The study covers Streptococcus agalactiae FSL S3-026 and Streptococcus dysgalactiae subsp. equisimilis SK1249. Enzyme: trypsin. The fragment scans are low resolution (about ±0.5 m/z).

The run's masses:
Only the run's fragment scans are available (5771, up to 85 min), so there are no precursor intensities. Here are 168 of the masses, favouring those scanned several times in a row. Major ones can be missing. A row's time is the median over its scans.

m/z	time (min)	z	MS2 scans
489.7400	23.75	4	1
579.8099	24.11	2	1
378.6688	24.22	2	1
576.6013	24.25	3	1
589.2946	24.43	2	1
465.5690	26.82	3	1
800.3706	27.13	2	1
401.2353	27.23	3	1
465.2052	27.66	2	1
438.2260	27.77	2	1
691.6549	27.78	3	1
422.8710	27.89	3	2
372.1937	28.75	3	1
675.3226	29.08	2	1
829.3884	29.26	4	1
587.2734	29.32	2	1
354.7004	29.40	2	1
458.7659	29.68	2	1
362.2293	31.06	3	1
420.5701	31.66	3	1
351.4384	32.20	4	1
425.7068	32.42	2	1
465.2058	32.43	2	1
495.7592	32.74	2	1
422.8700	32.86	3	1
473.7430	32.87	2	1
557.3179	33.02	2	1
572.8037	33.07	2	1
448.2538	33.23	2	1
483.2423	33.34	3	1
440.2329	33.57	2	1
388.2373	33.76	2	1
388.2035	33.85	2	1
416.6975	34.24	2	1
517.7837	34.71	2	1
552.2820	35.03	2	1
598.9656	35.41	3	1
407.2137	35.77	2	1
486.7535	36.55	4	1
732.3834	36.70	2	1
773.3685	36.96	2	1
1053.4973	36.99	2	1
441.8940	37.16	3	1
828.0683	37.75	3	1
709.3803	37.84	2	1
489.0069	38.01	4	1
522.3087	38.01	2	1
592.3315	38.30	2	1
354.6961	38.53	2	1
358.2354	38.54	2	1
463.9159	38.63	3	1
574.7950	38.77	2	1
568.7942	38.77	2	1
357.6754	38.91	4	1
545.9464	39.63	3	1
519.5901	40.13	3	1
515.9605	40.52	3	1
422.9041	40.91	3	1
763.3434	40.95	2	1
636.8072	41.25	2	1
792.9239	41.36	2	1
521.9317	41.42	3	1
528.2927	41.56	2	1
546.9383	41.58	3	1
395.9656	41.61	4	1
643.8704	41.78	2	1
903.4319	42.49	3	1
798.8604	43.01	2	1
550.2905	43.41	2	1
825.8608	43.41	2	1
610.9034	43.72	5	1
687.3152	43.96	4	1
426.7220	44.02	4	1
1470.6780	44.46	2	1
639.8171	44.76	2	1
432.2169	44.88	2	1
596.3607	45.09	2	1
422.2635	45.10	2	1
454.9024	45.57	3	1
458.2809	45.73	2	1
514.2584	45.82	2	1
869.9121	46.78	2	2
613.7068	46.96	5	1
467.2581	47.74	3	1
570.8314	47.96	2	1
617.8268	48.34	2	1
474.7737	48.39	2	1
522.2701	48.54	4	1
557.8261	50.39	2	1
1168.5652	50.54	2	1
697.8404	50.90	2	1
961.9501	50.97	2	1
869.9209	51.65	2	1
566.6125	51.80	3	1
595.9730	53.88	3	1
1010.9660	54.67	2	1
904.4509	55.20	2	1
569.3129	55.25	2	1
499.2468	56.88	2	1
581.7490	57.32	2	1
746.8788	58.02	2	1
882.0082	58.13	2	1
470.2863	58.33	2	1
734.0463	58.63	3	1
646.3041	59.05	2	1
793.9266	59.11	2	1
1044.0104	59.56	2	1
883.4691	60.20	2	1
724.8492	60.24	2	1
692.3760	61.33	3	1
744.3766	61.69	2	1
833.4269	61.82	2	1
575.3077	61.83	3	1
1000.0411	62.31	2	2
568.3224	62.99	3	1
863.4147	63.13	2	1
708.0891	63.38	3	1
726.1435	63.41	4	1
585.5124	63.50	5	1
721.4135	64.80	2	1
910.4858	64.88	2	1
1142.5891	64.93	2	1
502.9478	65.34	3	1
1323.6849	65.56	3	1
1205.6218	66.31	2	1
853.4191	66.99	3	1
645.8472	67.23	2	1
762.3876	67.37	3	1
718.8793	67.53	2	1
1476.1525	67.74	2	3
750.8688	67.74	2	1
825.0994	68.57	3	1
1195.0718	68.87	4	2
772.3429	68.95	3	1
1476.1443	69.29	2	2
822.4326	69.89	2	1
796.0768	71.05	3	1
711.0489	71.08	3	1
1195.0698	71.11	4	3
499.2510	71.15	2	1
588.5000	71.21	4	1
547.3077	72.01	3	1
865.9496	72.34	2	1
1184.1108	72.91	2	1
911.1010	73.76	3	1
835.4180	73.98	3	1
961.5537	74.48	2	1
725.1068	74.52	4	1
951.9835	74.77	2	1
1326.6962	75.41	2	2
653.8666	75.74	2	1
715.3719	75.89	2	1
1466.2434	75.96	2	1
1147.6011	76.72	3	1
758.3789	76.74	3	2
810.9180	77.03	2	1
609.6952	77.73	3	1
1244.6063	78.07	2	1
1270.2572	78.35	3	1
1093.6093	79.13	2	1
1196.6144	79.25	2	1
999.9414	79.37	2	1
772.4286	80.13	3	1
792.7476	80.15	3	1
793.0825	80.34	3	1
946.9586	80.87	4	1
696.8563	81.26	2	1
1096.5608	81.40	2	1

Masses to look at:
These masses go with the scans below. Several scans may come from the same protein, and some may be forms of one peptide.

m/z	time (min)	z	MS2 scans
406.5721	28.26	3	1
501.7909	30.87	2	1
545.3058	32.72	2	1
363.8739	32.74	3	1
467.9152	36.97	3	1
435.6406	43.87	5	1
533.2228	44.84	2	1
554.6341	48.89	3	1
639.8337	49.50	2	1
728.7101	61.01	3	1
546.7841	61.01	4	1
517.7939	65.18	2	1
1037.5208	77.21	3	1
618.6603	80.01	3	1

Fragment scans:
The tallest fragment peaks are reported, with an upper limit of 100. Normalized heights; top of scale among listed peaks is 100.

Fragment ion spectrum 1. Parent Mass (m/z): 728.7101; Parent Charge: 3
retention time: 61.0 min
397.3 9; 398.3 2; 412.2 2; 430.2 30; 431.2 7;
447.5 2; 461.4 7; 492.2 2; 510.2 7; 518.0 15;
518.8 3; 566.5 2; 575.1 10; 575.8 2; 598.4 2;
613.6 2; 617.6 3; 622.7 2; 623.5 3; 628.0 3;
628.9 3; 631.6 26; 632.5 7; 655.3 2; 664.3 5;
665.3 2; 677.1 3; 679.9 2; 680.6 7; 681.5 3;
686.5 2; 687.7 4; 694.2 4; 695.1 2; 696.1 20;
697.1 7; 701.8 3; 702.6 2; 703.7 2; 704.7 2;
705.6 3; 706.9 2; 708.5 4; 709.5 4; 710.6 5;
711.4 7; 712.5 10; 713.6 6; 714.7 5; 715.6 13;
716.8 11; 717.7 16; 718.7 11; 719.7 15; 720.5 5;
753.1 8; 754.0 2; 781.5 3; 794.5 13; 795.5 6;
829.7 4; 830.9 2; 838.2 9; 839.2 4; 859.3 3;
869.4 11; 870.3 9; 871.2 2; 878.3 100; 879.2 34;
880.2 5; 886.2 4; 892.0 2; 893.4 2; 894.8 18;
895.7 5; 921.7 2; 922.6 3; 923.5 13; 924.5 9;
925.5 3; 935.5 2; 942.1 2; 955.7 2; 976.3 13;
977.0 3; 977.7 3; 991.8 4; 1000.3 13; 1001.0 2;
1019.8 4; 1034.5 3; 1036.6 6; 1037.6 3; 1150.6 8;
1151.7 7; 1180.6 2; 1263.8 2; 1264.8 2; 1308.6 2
Annotated peaks:
397.3	y3
398.3	y3 13C
412.2	b4-H2O
430.2	b4
431.2	b4 13C
518.0	b9^2
575.1	b10^2
575.8	y10^2
631.6	b11^2
664.3	b6
665.3	b6 13C
696.1	b12^2
794.5	y7
795.5	y7 13C
838.2	b15^2
878.3	y15^2
894.8	b16^2
923.5	y8
924.5	y8 13C
935.5	y16^2
976.3	b17^2
1000.3	y17^2
1034.5	b9
1036.6	y9
1037.6	y9 13C
1150.6	y10
1151.7	y10 13C
1263.8	y11
1264.8	y11 13C
Leading candidate: GKEDPHAWLNLENGIIYSK
Confidence in the match: 99%
Other candidates: none in contention
Source protein: Manganese ABC transporter substrate-binding protein (AX245_07420, A0A0H1ISD3)

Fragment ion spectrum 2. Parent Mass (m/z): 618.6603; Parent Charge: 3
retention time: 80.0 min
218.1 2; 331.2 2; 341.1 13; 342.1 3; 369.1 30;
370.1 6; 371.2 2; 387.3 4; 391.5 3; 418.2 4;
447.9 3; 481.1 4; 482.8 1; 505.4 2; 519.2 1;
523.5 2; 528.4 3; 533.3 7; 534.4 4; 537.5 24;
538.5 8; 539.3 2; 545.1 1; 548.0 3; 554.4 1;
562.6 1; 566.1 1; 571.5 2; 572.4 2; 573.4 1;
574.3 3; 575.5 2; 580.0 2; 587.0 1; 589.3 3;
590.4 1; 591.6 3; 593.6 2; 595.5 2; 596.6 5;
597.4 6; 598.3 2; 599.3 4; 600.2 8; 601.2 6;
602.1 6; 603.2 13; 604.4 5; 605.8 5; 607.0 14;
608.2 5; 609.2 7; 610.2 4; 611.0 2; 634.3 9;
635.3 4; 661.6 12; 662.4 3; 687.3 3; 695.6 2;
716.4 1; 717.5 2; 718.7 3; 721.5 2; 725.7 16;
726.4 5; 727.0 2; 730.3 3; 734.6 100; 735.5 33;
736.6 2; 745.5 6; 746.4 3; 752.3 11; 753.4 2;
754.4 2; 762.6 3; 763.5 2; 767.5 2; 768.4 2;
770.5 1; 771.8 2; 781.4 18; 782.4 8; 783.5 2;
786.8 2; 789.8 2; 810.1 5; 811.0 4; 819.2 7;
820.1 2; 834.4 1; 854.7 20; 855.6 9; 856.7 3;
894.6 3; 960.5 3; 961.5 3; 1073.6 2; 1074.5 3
Annotated peaks:
369.1	b4-H2O
370.1	b4-H2O 13C
387.3	b4
418.2	y4
447.9	y8^2
533.3	y5
537.5	b10^2
548.0	y10^2
597.4	b6
598.3	b6 13C
634.3	y6
635.3	y6 13C
661.6	b12^2
725.7	y13-H2O^2
734.6	y13^2
781.4	y7
782.4	y7 13C
854.7	b16^2
894.6	y8
960.5	b9
1073.6	b10
Leading candidate: ESGIPIYAEIFTDSIAK
Confidence in the match: 99%
Other candidates: none in contention
Source protein: Manganese ABC transporter substrate-binding protein (AX245_07420, A0A0H1ISD3)

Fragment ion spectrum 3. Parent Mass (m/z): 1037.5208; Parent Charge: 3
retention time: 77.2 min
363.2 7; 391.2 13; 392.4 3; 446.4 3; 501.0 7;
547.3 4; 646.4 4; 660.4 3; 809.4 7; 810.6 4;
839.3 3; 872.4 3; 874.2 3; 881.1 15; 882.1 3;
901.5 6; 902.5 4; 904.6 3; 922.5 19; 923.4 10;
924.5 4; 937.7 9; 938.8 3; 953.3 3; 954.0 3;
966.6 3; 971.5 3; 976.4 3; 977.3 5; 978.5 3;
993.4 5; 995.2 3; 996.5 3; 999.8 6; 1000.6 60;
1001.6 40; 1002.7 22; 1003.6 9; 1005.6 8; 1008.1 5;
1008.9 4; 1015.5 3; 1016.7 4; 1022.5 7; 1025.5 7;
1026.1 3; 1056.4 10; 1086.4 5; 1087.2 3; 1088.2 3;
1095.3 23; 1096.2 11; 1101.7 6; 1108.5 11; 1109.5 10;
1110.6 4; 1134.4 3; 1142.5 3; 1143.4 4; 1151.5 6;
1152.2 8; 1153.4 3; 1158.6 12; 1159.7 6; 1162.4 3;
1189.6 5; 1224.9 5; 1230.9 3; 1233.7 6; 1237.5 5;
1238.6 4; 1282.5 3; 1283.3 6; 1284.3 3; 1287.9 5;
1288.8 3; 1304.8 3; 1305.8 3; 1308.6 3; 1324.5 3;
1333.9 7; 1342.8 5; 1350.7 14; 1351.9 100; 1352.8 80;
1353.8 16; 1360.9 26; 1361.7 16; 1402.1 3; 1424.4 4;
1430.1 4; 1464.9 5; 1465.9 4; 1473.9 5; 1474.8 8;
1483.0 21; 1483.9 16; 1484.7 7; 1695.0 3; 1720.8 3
Annotated peaks:
391.2	b4
446.4	y4
547.3	y5
646.4	b7
660.4	y6
809.4	b8
810.6	b8 13C
881.1	y16^2
922.5	b9
923.4	b9 13C
937.7	y17^2
1000.6	y9
1001.6	y9 13C
1005.6	b18^2
1056.4	b19^2
1095.3	y19^2
1101.7	y10
1108.5	b10
1158.6	y11
1159.7	y11 13C
1237.5	b11
1238.6	b11 13C
1350.7	b12
1351.9	y24-H2O^2
1360.9	y24^2
1483.0	b27^2
Leading candidate: AYGVPSAYIWEINTEEEGTPDQITSLVK
Confidence in the match: 90%
Other candidates: none in contention
Source protein: Manganese ABC transporter substrate-binding protein (AX245_07420, A0A0H1ISD3)

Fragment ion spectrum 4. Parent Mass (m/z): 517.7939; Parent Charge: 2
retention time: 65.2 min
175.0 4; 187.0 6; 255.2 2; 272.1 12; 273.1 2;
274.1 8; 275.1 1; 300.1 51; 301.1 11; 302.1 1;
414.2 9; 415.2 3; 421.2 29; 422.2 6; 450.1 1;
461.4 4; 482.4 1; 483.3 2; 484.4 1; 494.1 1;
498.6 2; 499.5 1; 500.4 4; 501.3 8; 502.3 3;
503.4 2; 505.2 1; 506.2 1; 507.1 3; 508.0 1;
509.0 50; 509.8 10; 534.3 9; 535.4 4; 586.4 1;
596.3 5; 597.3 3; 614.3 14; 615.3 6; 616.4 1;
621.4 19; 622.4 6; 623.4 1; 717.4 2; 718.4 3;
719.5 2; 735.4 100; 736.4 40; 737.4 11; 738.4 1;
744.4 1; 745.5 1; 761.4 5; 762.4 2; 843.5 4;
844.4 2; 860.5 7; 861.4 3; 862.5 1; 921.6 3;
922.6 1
Annotated peaks:
175.0	y1
272.1	a2
274.1	y2
300.1	b2
414.2	b3
415.2	b3 13C
421.2	y3
422.2	y3 13C
461.4	y7^2
501.3	b4
502.3	b4 13C
509.0	precursor-H2O^2
534.3	y4
535.4	y4 13C
596.3	b5-H2O
614.3	b5
615.3	b5 13C
621.4	y5
622.4	y5 13C
717.4	y6-H2O
718.4	y6-NH3
735.4	y6
736.4	y6 13C
761.4	b6
762.4	b6 13C
843.5	b7-NH3
844.4	b7-NH3 13C
860.5	b7
861.4	b7 13C
921.6	y7
922.6	y7 13C
Leading candidate: LWNSLFVR
Confidence in the match: 99%
Other candidates: none in contention
Source protein: Colicin V production protein (AX245_09565, A0A853P5N6)

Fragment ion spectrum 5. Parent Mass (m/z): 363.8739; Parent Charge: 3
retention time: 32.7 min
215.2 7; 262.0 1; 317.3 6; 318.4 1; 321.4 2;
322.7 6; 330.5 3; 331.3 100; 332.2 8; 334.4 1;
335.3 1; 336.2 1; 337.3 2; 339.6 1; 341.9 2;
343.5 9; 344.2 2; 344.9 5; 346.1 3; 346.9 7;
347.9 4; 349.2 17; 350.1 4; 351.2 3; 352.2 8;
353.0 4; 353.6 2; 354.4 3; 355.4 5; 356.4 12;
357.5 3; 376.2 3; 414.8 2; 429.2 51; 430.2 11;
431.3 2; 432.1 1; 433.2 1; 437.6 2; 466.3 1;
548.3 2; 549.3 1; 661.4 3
Annotated peaks:
331.3	b6^2
429.2	y4
430.2	y4 13C
548.3	b5
549.3	b5 13C
661.4	b6
Leading candidate: SKFNAIPANK
Confidence in the match: 98%
Other candidates: none in contention
Source protein: Manganese ABC transporter substrate-binding protein (AX245_07420, A0A0H1ISD3)

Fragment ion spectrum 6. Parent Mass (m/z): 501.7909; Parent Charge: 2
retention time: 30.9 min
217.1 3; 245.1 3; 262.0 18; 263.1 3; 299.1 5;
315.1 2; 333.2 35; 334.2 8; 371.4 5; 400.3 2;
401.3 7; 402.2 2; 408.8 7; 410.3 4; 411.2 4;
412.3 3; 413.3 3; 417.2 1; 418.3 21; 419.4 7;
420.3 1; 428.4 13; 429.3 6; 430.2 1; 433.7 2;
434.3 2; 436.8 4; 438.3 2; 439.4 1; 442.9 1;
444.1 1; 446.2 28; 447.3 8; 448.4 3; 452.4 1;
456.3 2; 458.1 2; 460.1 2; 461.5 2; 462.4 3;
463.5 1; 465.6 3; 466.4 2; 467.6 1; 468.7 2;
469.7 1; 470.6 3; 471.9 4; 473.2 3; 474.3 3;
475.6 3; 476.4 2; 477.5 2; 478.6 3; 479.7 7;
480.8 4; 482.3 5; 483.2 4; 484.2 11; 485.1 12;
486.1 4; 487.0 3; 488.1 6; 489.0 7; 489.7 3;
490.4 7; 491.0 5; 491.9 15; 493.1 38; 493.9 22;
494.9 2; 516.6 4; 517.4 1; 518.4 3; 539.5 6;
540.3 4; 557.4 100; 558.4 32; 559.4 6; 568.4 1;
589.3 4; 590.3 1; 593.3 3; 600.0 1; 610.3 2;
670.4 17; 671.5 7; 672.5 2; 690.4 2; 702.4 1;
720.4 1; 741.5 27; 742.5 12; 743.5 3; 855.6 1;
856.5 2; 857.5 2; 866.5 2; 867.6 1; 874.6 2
Annotated peaks:
245.1	b2-NH3
262.0	b2
333.2	b3
418.3	a4
428.4	y8^2
446.2	b4
447.3	b4 13C
493.1	precursor-H2O^2
557.4	y5
558.4	y5 13C
670.4	y6
671.5	y6 13C
741.5	y7
742.5	y7 13C
Leading candidate: FNAIPANKK
Confidence in the match: 99%
Other candidates: none in contention
Source protein: Manganese ABC transporter substrate-binding protein (AX245_07420, A0A0H1ISD3)

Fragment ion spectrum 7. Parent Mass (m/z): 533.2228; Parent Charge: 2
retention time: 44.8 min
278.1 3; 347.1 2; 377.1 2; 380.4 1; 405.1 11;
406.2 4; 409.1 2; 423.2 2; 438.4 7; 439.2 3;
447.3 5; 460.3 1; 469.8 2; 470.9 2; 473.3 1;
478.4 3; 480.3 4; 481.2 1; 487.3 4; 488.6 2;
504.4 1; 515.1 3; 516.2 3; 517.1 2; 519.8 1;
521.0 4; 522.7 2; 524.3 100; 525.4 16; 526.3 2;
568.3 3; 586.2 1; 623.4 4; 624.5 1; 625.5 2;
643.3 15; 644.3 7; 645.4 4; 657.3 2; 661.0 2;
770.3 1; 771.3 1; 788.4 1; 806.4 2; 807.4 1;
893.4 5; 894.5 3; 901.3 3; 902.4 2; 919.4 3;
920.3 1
Annotated peaks:
278.1	y2
405.1	b4-H2O
406.2	b4-H2O 13C
409.1	y3
423.2	b4
447.3	y7^2
480.3	y4
481.2	y4 13C
524.3	precursor-H2O^2
568.3	b5-H2O
643.3	y5
644.3	y5 13C
893.4	y7
894.5	y7 13C
901.3	b8-H2O
902.4	b8-H2O 13C
919.4	b8
920.3	b8 13C
Leading candidate: GDSYYAMMK
Confidence in the match: 99%
Other candidates: none in contention
Source protein: Manganese ABC transporter substrate-binding protein (AX245_07420, A0A0H1ISD3)

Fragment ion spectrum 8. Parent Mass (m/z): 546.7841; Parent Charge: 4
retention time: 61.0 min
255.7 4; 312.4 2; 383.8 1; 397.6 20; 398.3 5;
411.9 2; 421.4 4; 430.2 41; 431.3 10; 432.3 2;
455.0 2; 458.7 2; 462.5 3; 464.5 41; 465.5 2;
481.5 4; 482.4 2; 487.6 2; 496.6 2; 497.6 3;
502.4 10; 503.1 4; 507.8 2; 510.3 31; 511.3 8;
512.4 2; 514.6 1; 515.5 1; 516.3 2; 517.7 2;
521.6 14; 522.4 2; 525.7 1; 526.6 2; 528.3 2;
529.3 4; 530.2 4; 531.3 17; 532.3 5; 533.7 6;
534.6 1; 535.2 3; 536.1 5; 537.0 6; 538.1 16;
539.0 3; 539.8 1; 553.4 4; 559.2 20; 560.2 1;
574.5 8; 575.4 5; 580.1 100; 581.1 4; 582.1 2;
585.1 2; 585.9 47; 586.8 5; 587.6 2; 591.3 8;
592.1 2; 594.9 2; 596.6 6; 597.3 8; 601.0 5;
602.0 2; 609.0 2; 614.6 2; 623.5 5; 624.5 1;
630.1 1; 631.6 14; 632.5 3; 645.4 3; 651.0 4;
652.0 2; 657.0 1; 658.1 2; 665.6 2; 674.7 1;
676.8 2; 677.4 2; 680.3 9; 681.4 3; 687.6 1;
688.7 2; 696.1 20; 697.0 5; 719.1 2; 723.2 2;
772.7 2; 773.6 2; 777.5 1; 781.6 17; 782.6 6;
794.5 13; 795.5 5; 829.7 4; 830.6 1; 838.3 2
The same neutral mass as scan 1, at another charge and at about the same time. The peaks in common include scan 1's b4, b11^2, b12^2 and y7.
Annotated peaks:
430.2	b4
431.3	b4 13C
464.5	b12^3
502.4	b13^3
510.3	y4
511.3	y4 13C
521.6	b14^3
559.2	b15^3
585.9	y15^3
631.6	b11^2
680.3	y6
681.4	y6 13C
696.1	b12^2
781.6	b14^2
794.5	y7
795.5	y7 13C
Leading candidate: GKEDPHAWLNLENGIIYSK
Confidence in the match: 99%
Other candidates: none in contention
Source protein: Manganese ABC transporter substrate-binding protein (AX245_07420, A0A0H1ISD3)

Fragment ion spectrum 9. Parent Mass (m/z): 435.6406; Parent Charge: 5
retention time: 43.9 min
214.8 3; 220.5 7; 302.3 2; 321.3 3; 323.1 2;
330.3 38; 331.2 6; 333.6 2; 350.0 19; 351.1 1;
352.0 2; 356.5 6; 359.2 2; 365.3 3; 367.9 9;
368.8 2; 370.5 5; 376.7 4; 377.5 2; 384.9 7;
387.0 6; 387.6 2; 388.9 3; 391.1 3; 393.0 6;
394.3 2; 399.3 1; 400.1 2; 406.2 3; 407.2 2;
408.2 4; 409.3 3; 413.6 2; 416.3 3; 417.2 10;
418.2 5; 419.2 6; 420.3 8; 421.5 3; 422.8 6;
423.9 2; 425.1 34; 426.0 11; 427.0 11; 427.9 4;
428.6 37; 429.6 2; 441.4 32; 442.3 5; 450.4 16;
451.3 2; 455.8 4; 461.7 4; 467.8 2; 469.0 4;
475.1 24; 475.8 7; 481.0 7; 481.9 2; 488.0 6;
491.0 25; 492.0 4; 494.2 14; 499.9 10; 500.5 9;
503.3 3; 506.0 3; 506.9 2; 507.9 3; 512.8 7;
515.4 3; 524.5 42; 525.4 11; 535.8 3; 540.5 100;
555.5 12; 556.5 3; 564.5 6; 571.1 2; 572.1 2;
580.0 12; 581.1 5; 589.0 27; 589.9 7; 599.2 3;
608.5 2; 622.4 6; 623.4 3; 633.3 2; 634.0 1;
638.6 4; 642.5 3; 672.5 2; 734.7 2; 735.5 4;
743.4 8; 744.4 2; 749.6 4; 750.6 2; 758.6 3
Annotated peaks:
330.3	y5^2
350.0	y9^3
450.4	b8^2
475.1	y12^3
491.0	b9-H2O^2
499.9	b9^2
524.5	y9^2
555.5	b10-H2O^2
580.0	y10-H2O^2
589.0	y10^2
Leading candidate: QVRPSALFVESSVDKRPMK
Confidence in the match: 70%
Other candidates: none in contention
Source protein: Manganese ABC transporter substrate-binding protein (AX245_07420, A0A0H1ISD3), if the peptide is right

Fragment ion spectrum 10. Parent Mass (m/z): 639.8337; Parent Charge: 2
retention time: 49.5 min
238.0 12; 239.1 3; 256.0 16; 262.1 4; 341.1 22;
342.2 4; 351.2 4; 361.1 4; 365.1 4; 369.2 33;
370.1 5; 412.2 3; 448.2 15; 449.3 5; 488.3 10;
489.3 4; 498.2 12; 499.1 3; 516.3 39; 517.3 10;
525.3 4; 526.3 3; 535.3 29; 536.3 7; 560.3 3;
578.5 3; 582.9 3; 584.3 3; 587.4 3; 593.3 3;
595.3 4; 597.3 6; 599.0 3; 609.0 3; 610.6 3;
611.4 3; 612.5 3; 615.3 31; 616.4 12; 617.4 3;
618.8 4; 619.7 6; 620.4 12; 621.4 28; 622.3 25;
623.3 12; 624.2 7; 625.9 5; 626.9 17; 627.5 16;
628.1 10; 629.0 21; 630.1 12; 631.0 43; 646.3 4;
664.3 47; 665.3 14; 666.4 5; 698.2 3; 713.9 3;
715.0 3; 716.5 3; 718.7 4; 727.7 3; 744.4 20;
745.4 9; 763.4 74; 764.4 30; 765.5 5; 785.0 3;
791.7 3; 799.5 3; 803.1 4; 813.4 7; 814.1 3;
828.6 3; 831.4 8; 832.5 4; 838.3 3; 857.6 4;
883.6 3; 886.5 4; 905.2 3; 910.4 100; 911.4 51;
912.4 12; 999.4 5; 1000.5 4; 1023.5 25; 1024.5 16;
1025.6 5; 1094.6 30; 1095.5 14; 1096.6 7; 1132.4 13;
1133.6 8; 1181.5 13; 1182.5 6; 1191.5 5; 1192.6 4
Annotated peaks:
238.0	b3-H2O
256.0	b3
262.1	y2
341.1	a4
351.2	b4-H2O
361.1	y3
369.2	b4
370.1	b4 13C
448.2	y4
449.3	y4 13C
488.3	a5
498.2	b5-H2O
499.1	b5-H2O 13C
516.3	b5
517.3	b5 13C
535.3	y5
536.3	y5 13C
597.3	b6-H2O
615.3	b6
616.4	b6 13C
631.0	precursor-H2O^2
646.3	y6-H2O
664.3	y6
665.3	y6 13C
744.4	b7
745.4	b7 13C
763.4	y7
764.4	y7 13C
813.4	b8-H2O
831.4	b8
832.5	b8 13C
910.4	y8
911.4	y8 13C
1023.5	y9
1024.5	y9 13C
1094.6	y10
1095.5	y10 13C
1132.4	b11
1133.6	b11 13C
1181.5	y11
1182.5	y11 13C
Leading candidate: PSALFVESSVDK
Confidence in the match: 99%
Other candidates: none in contention
Source protein: Manganese ABC transporter substrate-binding protein (AX245_07420, A0A0H1ISD3)

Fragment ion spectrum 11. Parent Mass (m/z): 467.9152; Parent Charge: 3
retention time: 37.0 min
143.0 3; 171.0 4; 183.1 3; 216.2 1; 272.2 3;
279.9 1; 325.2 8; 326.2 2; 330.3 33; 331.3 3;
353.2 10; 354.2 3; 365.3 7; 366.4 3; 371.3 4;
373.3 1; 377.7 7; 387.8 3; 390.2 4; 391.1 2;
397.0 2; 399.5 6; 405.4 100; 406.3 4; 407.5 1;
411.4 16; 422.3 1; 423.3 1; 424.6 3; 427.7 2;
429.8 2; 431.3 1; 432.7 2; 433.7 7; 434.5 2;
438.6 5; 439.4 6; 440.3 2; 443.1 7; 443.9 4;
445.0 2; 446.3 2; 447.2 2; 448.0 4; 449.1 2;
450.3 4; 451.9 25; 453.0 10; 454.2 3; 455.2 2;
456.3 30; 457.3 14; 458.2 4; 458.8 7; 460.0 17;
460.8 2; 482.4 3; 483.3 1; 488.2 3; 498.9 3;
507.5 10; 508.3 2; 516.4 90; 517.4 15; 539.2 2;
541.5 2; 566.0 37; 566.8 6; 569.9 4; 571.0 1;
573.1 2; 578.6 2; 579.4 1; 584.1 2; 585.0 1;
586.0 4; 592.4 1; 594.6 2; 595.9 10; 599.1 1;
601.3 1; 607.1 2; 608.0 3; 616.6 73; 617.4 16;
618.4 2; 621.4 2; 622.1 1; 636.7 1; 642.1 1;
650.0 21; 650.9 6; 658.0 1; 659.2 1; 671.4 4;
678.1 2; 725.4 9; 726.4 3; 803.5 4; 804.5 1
Annotated peaks: none
Leading candidate: no reliable match

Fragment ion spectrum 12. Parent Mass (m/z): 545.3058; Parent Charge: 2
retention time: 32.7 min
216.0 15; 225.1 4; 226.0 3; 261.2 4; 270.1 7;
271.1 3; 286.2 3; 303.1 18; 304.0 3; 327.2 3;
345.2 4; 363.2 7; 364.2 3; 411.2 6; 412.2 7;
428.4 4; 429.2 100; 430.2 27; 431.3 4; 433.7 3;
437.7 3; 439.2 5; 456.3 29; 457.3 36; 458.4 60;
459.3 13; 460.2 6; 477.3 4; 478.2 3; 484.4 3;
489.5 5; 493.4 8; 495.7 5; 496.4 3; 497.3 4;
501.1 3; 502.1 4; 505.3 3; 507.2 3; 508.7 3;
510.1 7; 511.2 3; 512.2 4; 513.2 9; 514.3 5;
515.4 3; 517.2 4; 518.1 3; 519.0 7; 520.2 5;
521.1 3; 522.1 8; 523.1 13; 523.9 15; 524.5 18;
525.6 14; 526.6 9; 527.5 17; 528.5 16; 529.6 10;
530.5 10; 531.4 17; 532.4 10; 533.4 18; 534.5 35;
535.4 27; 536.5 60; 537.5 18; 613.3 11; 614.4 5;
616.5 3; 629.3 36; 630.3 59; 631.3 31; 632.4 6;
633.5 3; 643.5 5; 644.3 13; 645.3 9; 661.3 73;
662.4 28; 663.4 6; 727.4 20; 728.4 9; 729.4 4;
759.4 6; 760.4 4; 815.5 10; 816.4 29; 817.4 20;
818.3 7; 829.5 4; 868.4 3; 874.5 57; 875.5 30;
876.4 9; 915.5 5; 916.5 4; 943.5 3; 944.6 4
Annotated peaks:
216.0	b2
261.2	y2
345.2	b3-H2O
363.2	b3
411.2	y4-H2O
412.2	y4-NH3
429.2	y4
430.2	y4 13C
477.3	b4
536.5	precursor-H2O^2
613.3	y6
614.4	y6 13C
644.3	b6-NH3
661.3	b6
662.4	b6 13C
727.4	y7
728.4	y7 13C
829.5	b8
874.5	y8
875.5	y8 13C
943.5	b9
Leading candidate: SKFNAIPANK
Confidence in the match: 99%
Other candidates: none in contention
Source protein: Manganese ABC transporter substrate-binding protein (AX245_07420, A0A0H1ISD3)

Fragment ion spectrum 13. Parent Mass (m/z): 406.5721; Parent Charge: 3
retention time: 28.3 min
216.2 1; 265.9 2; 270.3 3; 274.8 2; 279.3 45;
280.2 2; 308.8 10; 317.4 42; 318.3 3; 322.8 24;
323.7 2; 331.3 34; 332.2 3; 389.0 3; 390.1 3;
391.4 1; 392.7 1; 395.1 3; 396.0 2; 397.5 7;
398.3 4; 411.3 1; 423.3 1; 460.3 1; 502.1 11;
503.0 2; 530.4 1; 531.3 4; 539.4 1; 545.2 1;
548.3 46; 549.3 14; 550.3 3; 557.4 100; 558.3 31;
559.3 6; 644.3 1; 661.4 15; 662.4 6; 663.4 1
Against scan 5, the neutral mass is about 128.09 Da heavier. Recurring here: scan 5's b5, b6 and b6^2. Shifted by that mass: scan 5's y4 to 557.4 (y5 here).
Annotated peaks:
274.8	b5^2
279.3	y5^2
331.3	b6^2
502.1	y9^2
548.3	b5
549.3	b5 13C
557.4	y5
558.3	y5 13C
661.4	b6
662.4	b6 13C
Leading candidate: SKFNAIPANKK
Confidence in the match: 99%
Other candidates: none in contention
Source protein: Manganese ABC transporter substrate-binding protein (AX245_07420, A0A0H1ISD3)

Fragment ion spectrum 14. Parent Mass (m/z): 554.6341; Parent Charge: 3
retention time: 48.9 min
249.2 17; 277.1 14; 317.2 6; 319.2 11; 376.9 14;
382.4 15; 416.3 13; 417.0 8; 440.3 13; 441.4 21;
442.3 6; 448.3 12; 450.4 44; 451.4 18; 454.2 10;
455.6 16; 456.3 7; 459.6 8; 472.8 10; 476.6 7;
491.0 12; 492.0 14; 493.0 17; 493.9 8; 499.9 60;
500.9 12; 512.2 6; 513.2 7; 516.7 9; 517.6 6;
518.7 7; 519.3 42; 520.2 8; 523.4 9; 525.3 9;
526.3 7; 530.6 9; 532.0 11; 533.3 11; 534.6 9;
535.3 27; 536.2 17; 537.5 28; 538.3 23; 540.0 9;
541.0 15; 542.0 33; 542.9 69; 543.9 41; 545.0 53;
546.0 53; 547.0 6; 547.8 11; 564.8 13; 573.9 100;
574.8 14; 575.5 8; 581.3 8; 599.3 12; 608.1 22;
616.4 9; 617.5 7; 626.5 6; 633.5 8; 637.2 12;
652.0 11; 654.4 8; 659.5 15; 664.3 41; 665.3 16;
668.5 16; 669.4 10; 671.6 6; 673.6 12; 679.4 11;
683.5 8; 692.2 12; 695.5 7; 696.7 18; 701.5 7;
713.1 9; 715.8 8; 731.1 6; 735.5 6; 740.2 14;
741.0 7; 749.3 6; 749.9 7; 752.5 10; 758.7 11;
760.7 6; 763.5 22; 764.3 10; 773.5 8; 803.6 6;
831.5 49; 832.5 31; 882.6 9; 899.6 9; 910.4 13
Against scan 10, the neutral mass is about 383.23 Da heavier. The peaks in common include that scan's y4, y5, y6, y7 and y8. Moved by the same mass: that scan's b4 to 752.5 (b7 here), b5 to 899.6 (b8 here).
Annotated peaks:
376.9	b7^2
382.4	y7^2
448.3	y4
450.4	b8^2
455.6	y8^2
499.9	b9^2
535.3	y5
547.8	y10^2
608.1	b11^2
664.3	y6
665.3	y6 13C
752.5	b7
758.7	b14^2 or y14-H2O^2
763.5	y7
764.3	y7 13C
899.6	b8
910.4	y8
Leading candidate: QVRPSALFVESSVDK
Confidence in the match: 99%
Other candidates: none in contention
Source protein: Manganese ABC transporter substrate-binding protein (AX245_07420, A0A0H1ISD3)

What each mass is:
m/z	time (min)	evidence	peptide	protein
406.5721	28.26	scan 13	SKFNAIPANKK	Manganese ABC transporter substrate-binding protein (A0A0H1ISD3)
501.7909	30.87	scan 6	FNAIPANKK	Manganese ABC transporter substrate-binding protein (A0A0H1ISD3)
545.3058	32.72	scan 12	SKFNAIPANK	Manganese ABC transporter substrate-binding protein (A0A0H1ISD3)
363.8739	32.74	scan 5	SKFNAIPANK	Manganese ABC transporter substrate-binding protein (A0A0H1ISD3)
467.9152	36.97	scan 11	unknown	-
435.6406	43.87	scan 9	QVRPSALFVESSVDKRPMK (uncertain)	Manganese ABC transporter substrate-binding protein (A0A0H1ISD3), if the peptide is right
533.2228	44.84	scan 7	GDSYYAMMK	Manganese ABC transporter substrate-binding protein (A0A0H1ISD3)
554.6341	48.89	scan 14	QVRPSALFVESSVDK	Manganese ABC transporter substrate-binding protein (A0A0H1ISD3)
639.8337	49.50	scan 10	PSALFVESSVDK	Manganese ABC transporter substrate-binding protein (A0A0H1ISD3)
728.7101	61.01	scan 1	GKEDPHAWLNLENGIIYSK	Manganese ABC transporter substrate-binding protein (A0A0H1ISD3)
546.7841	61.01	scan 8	GKEDPHAWLNLENGIIYSK	Manganese ABC transporter substrate-binding protein (A0A0H1ISD3)
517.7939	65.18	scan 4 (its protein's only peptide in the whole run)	LWNSLFVR	Colicin V production protein (A0A853P5N6) (rests on one peptide)
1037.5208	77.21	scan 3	AYGVPSAYIWEINTEEEGTPDQITSLVK	Manganese ABC transporter substrate-binding protein (A0A0H1ISD3)
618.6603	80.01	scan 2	ESGIPIYAEIFTDSIAK	Manganese ABC transporter substrate-binding protein (A0A0H1ISD3)

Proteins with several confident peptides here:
- Scans 1, 2, 3, 5, 6, 7, 8, 10, 12, 13 and 14: 9 peptides of Manganese ABC transporter substrate-binding protein (AX245_07420, A0A0H1ISD3). These scans cover residues 134-152, 189-199, 214-241, 245-259, 268-284 and 289-297 of its 309 residues. Scan 9 may belong here too.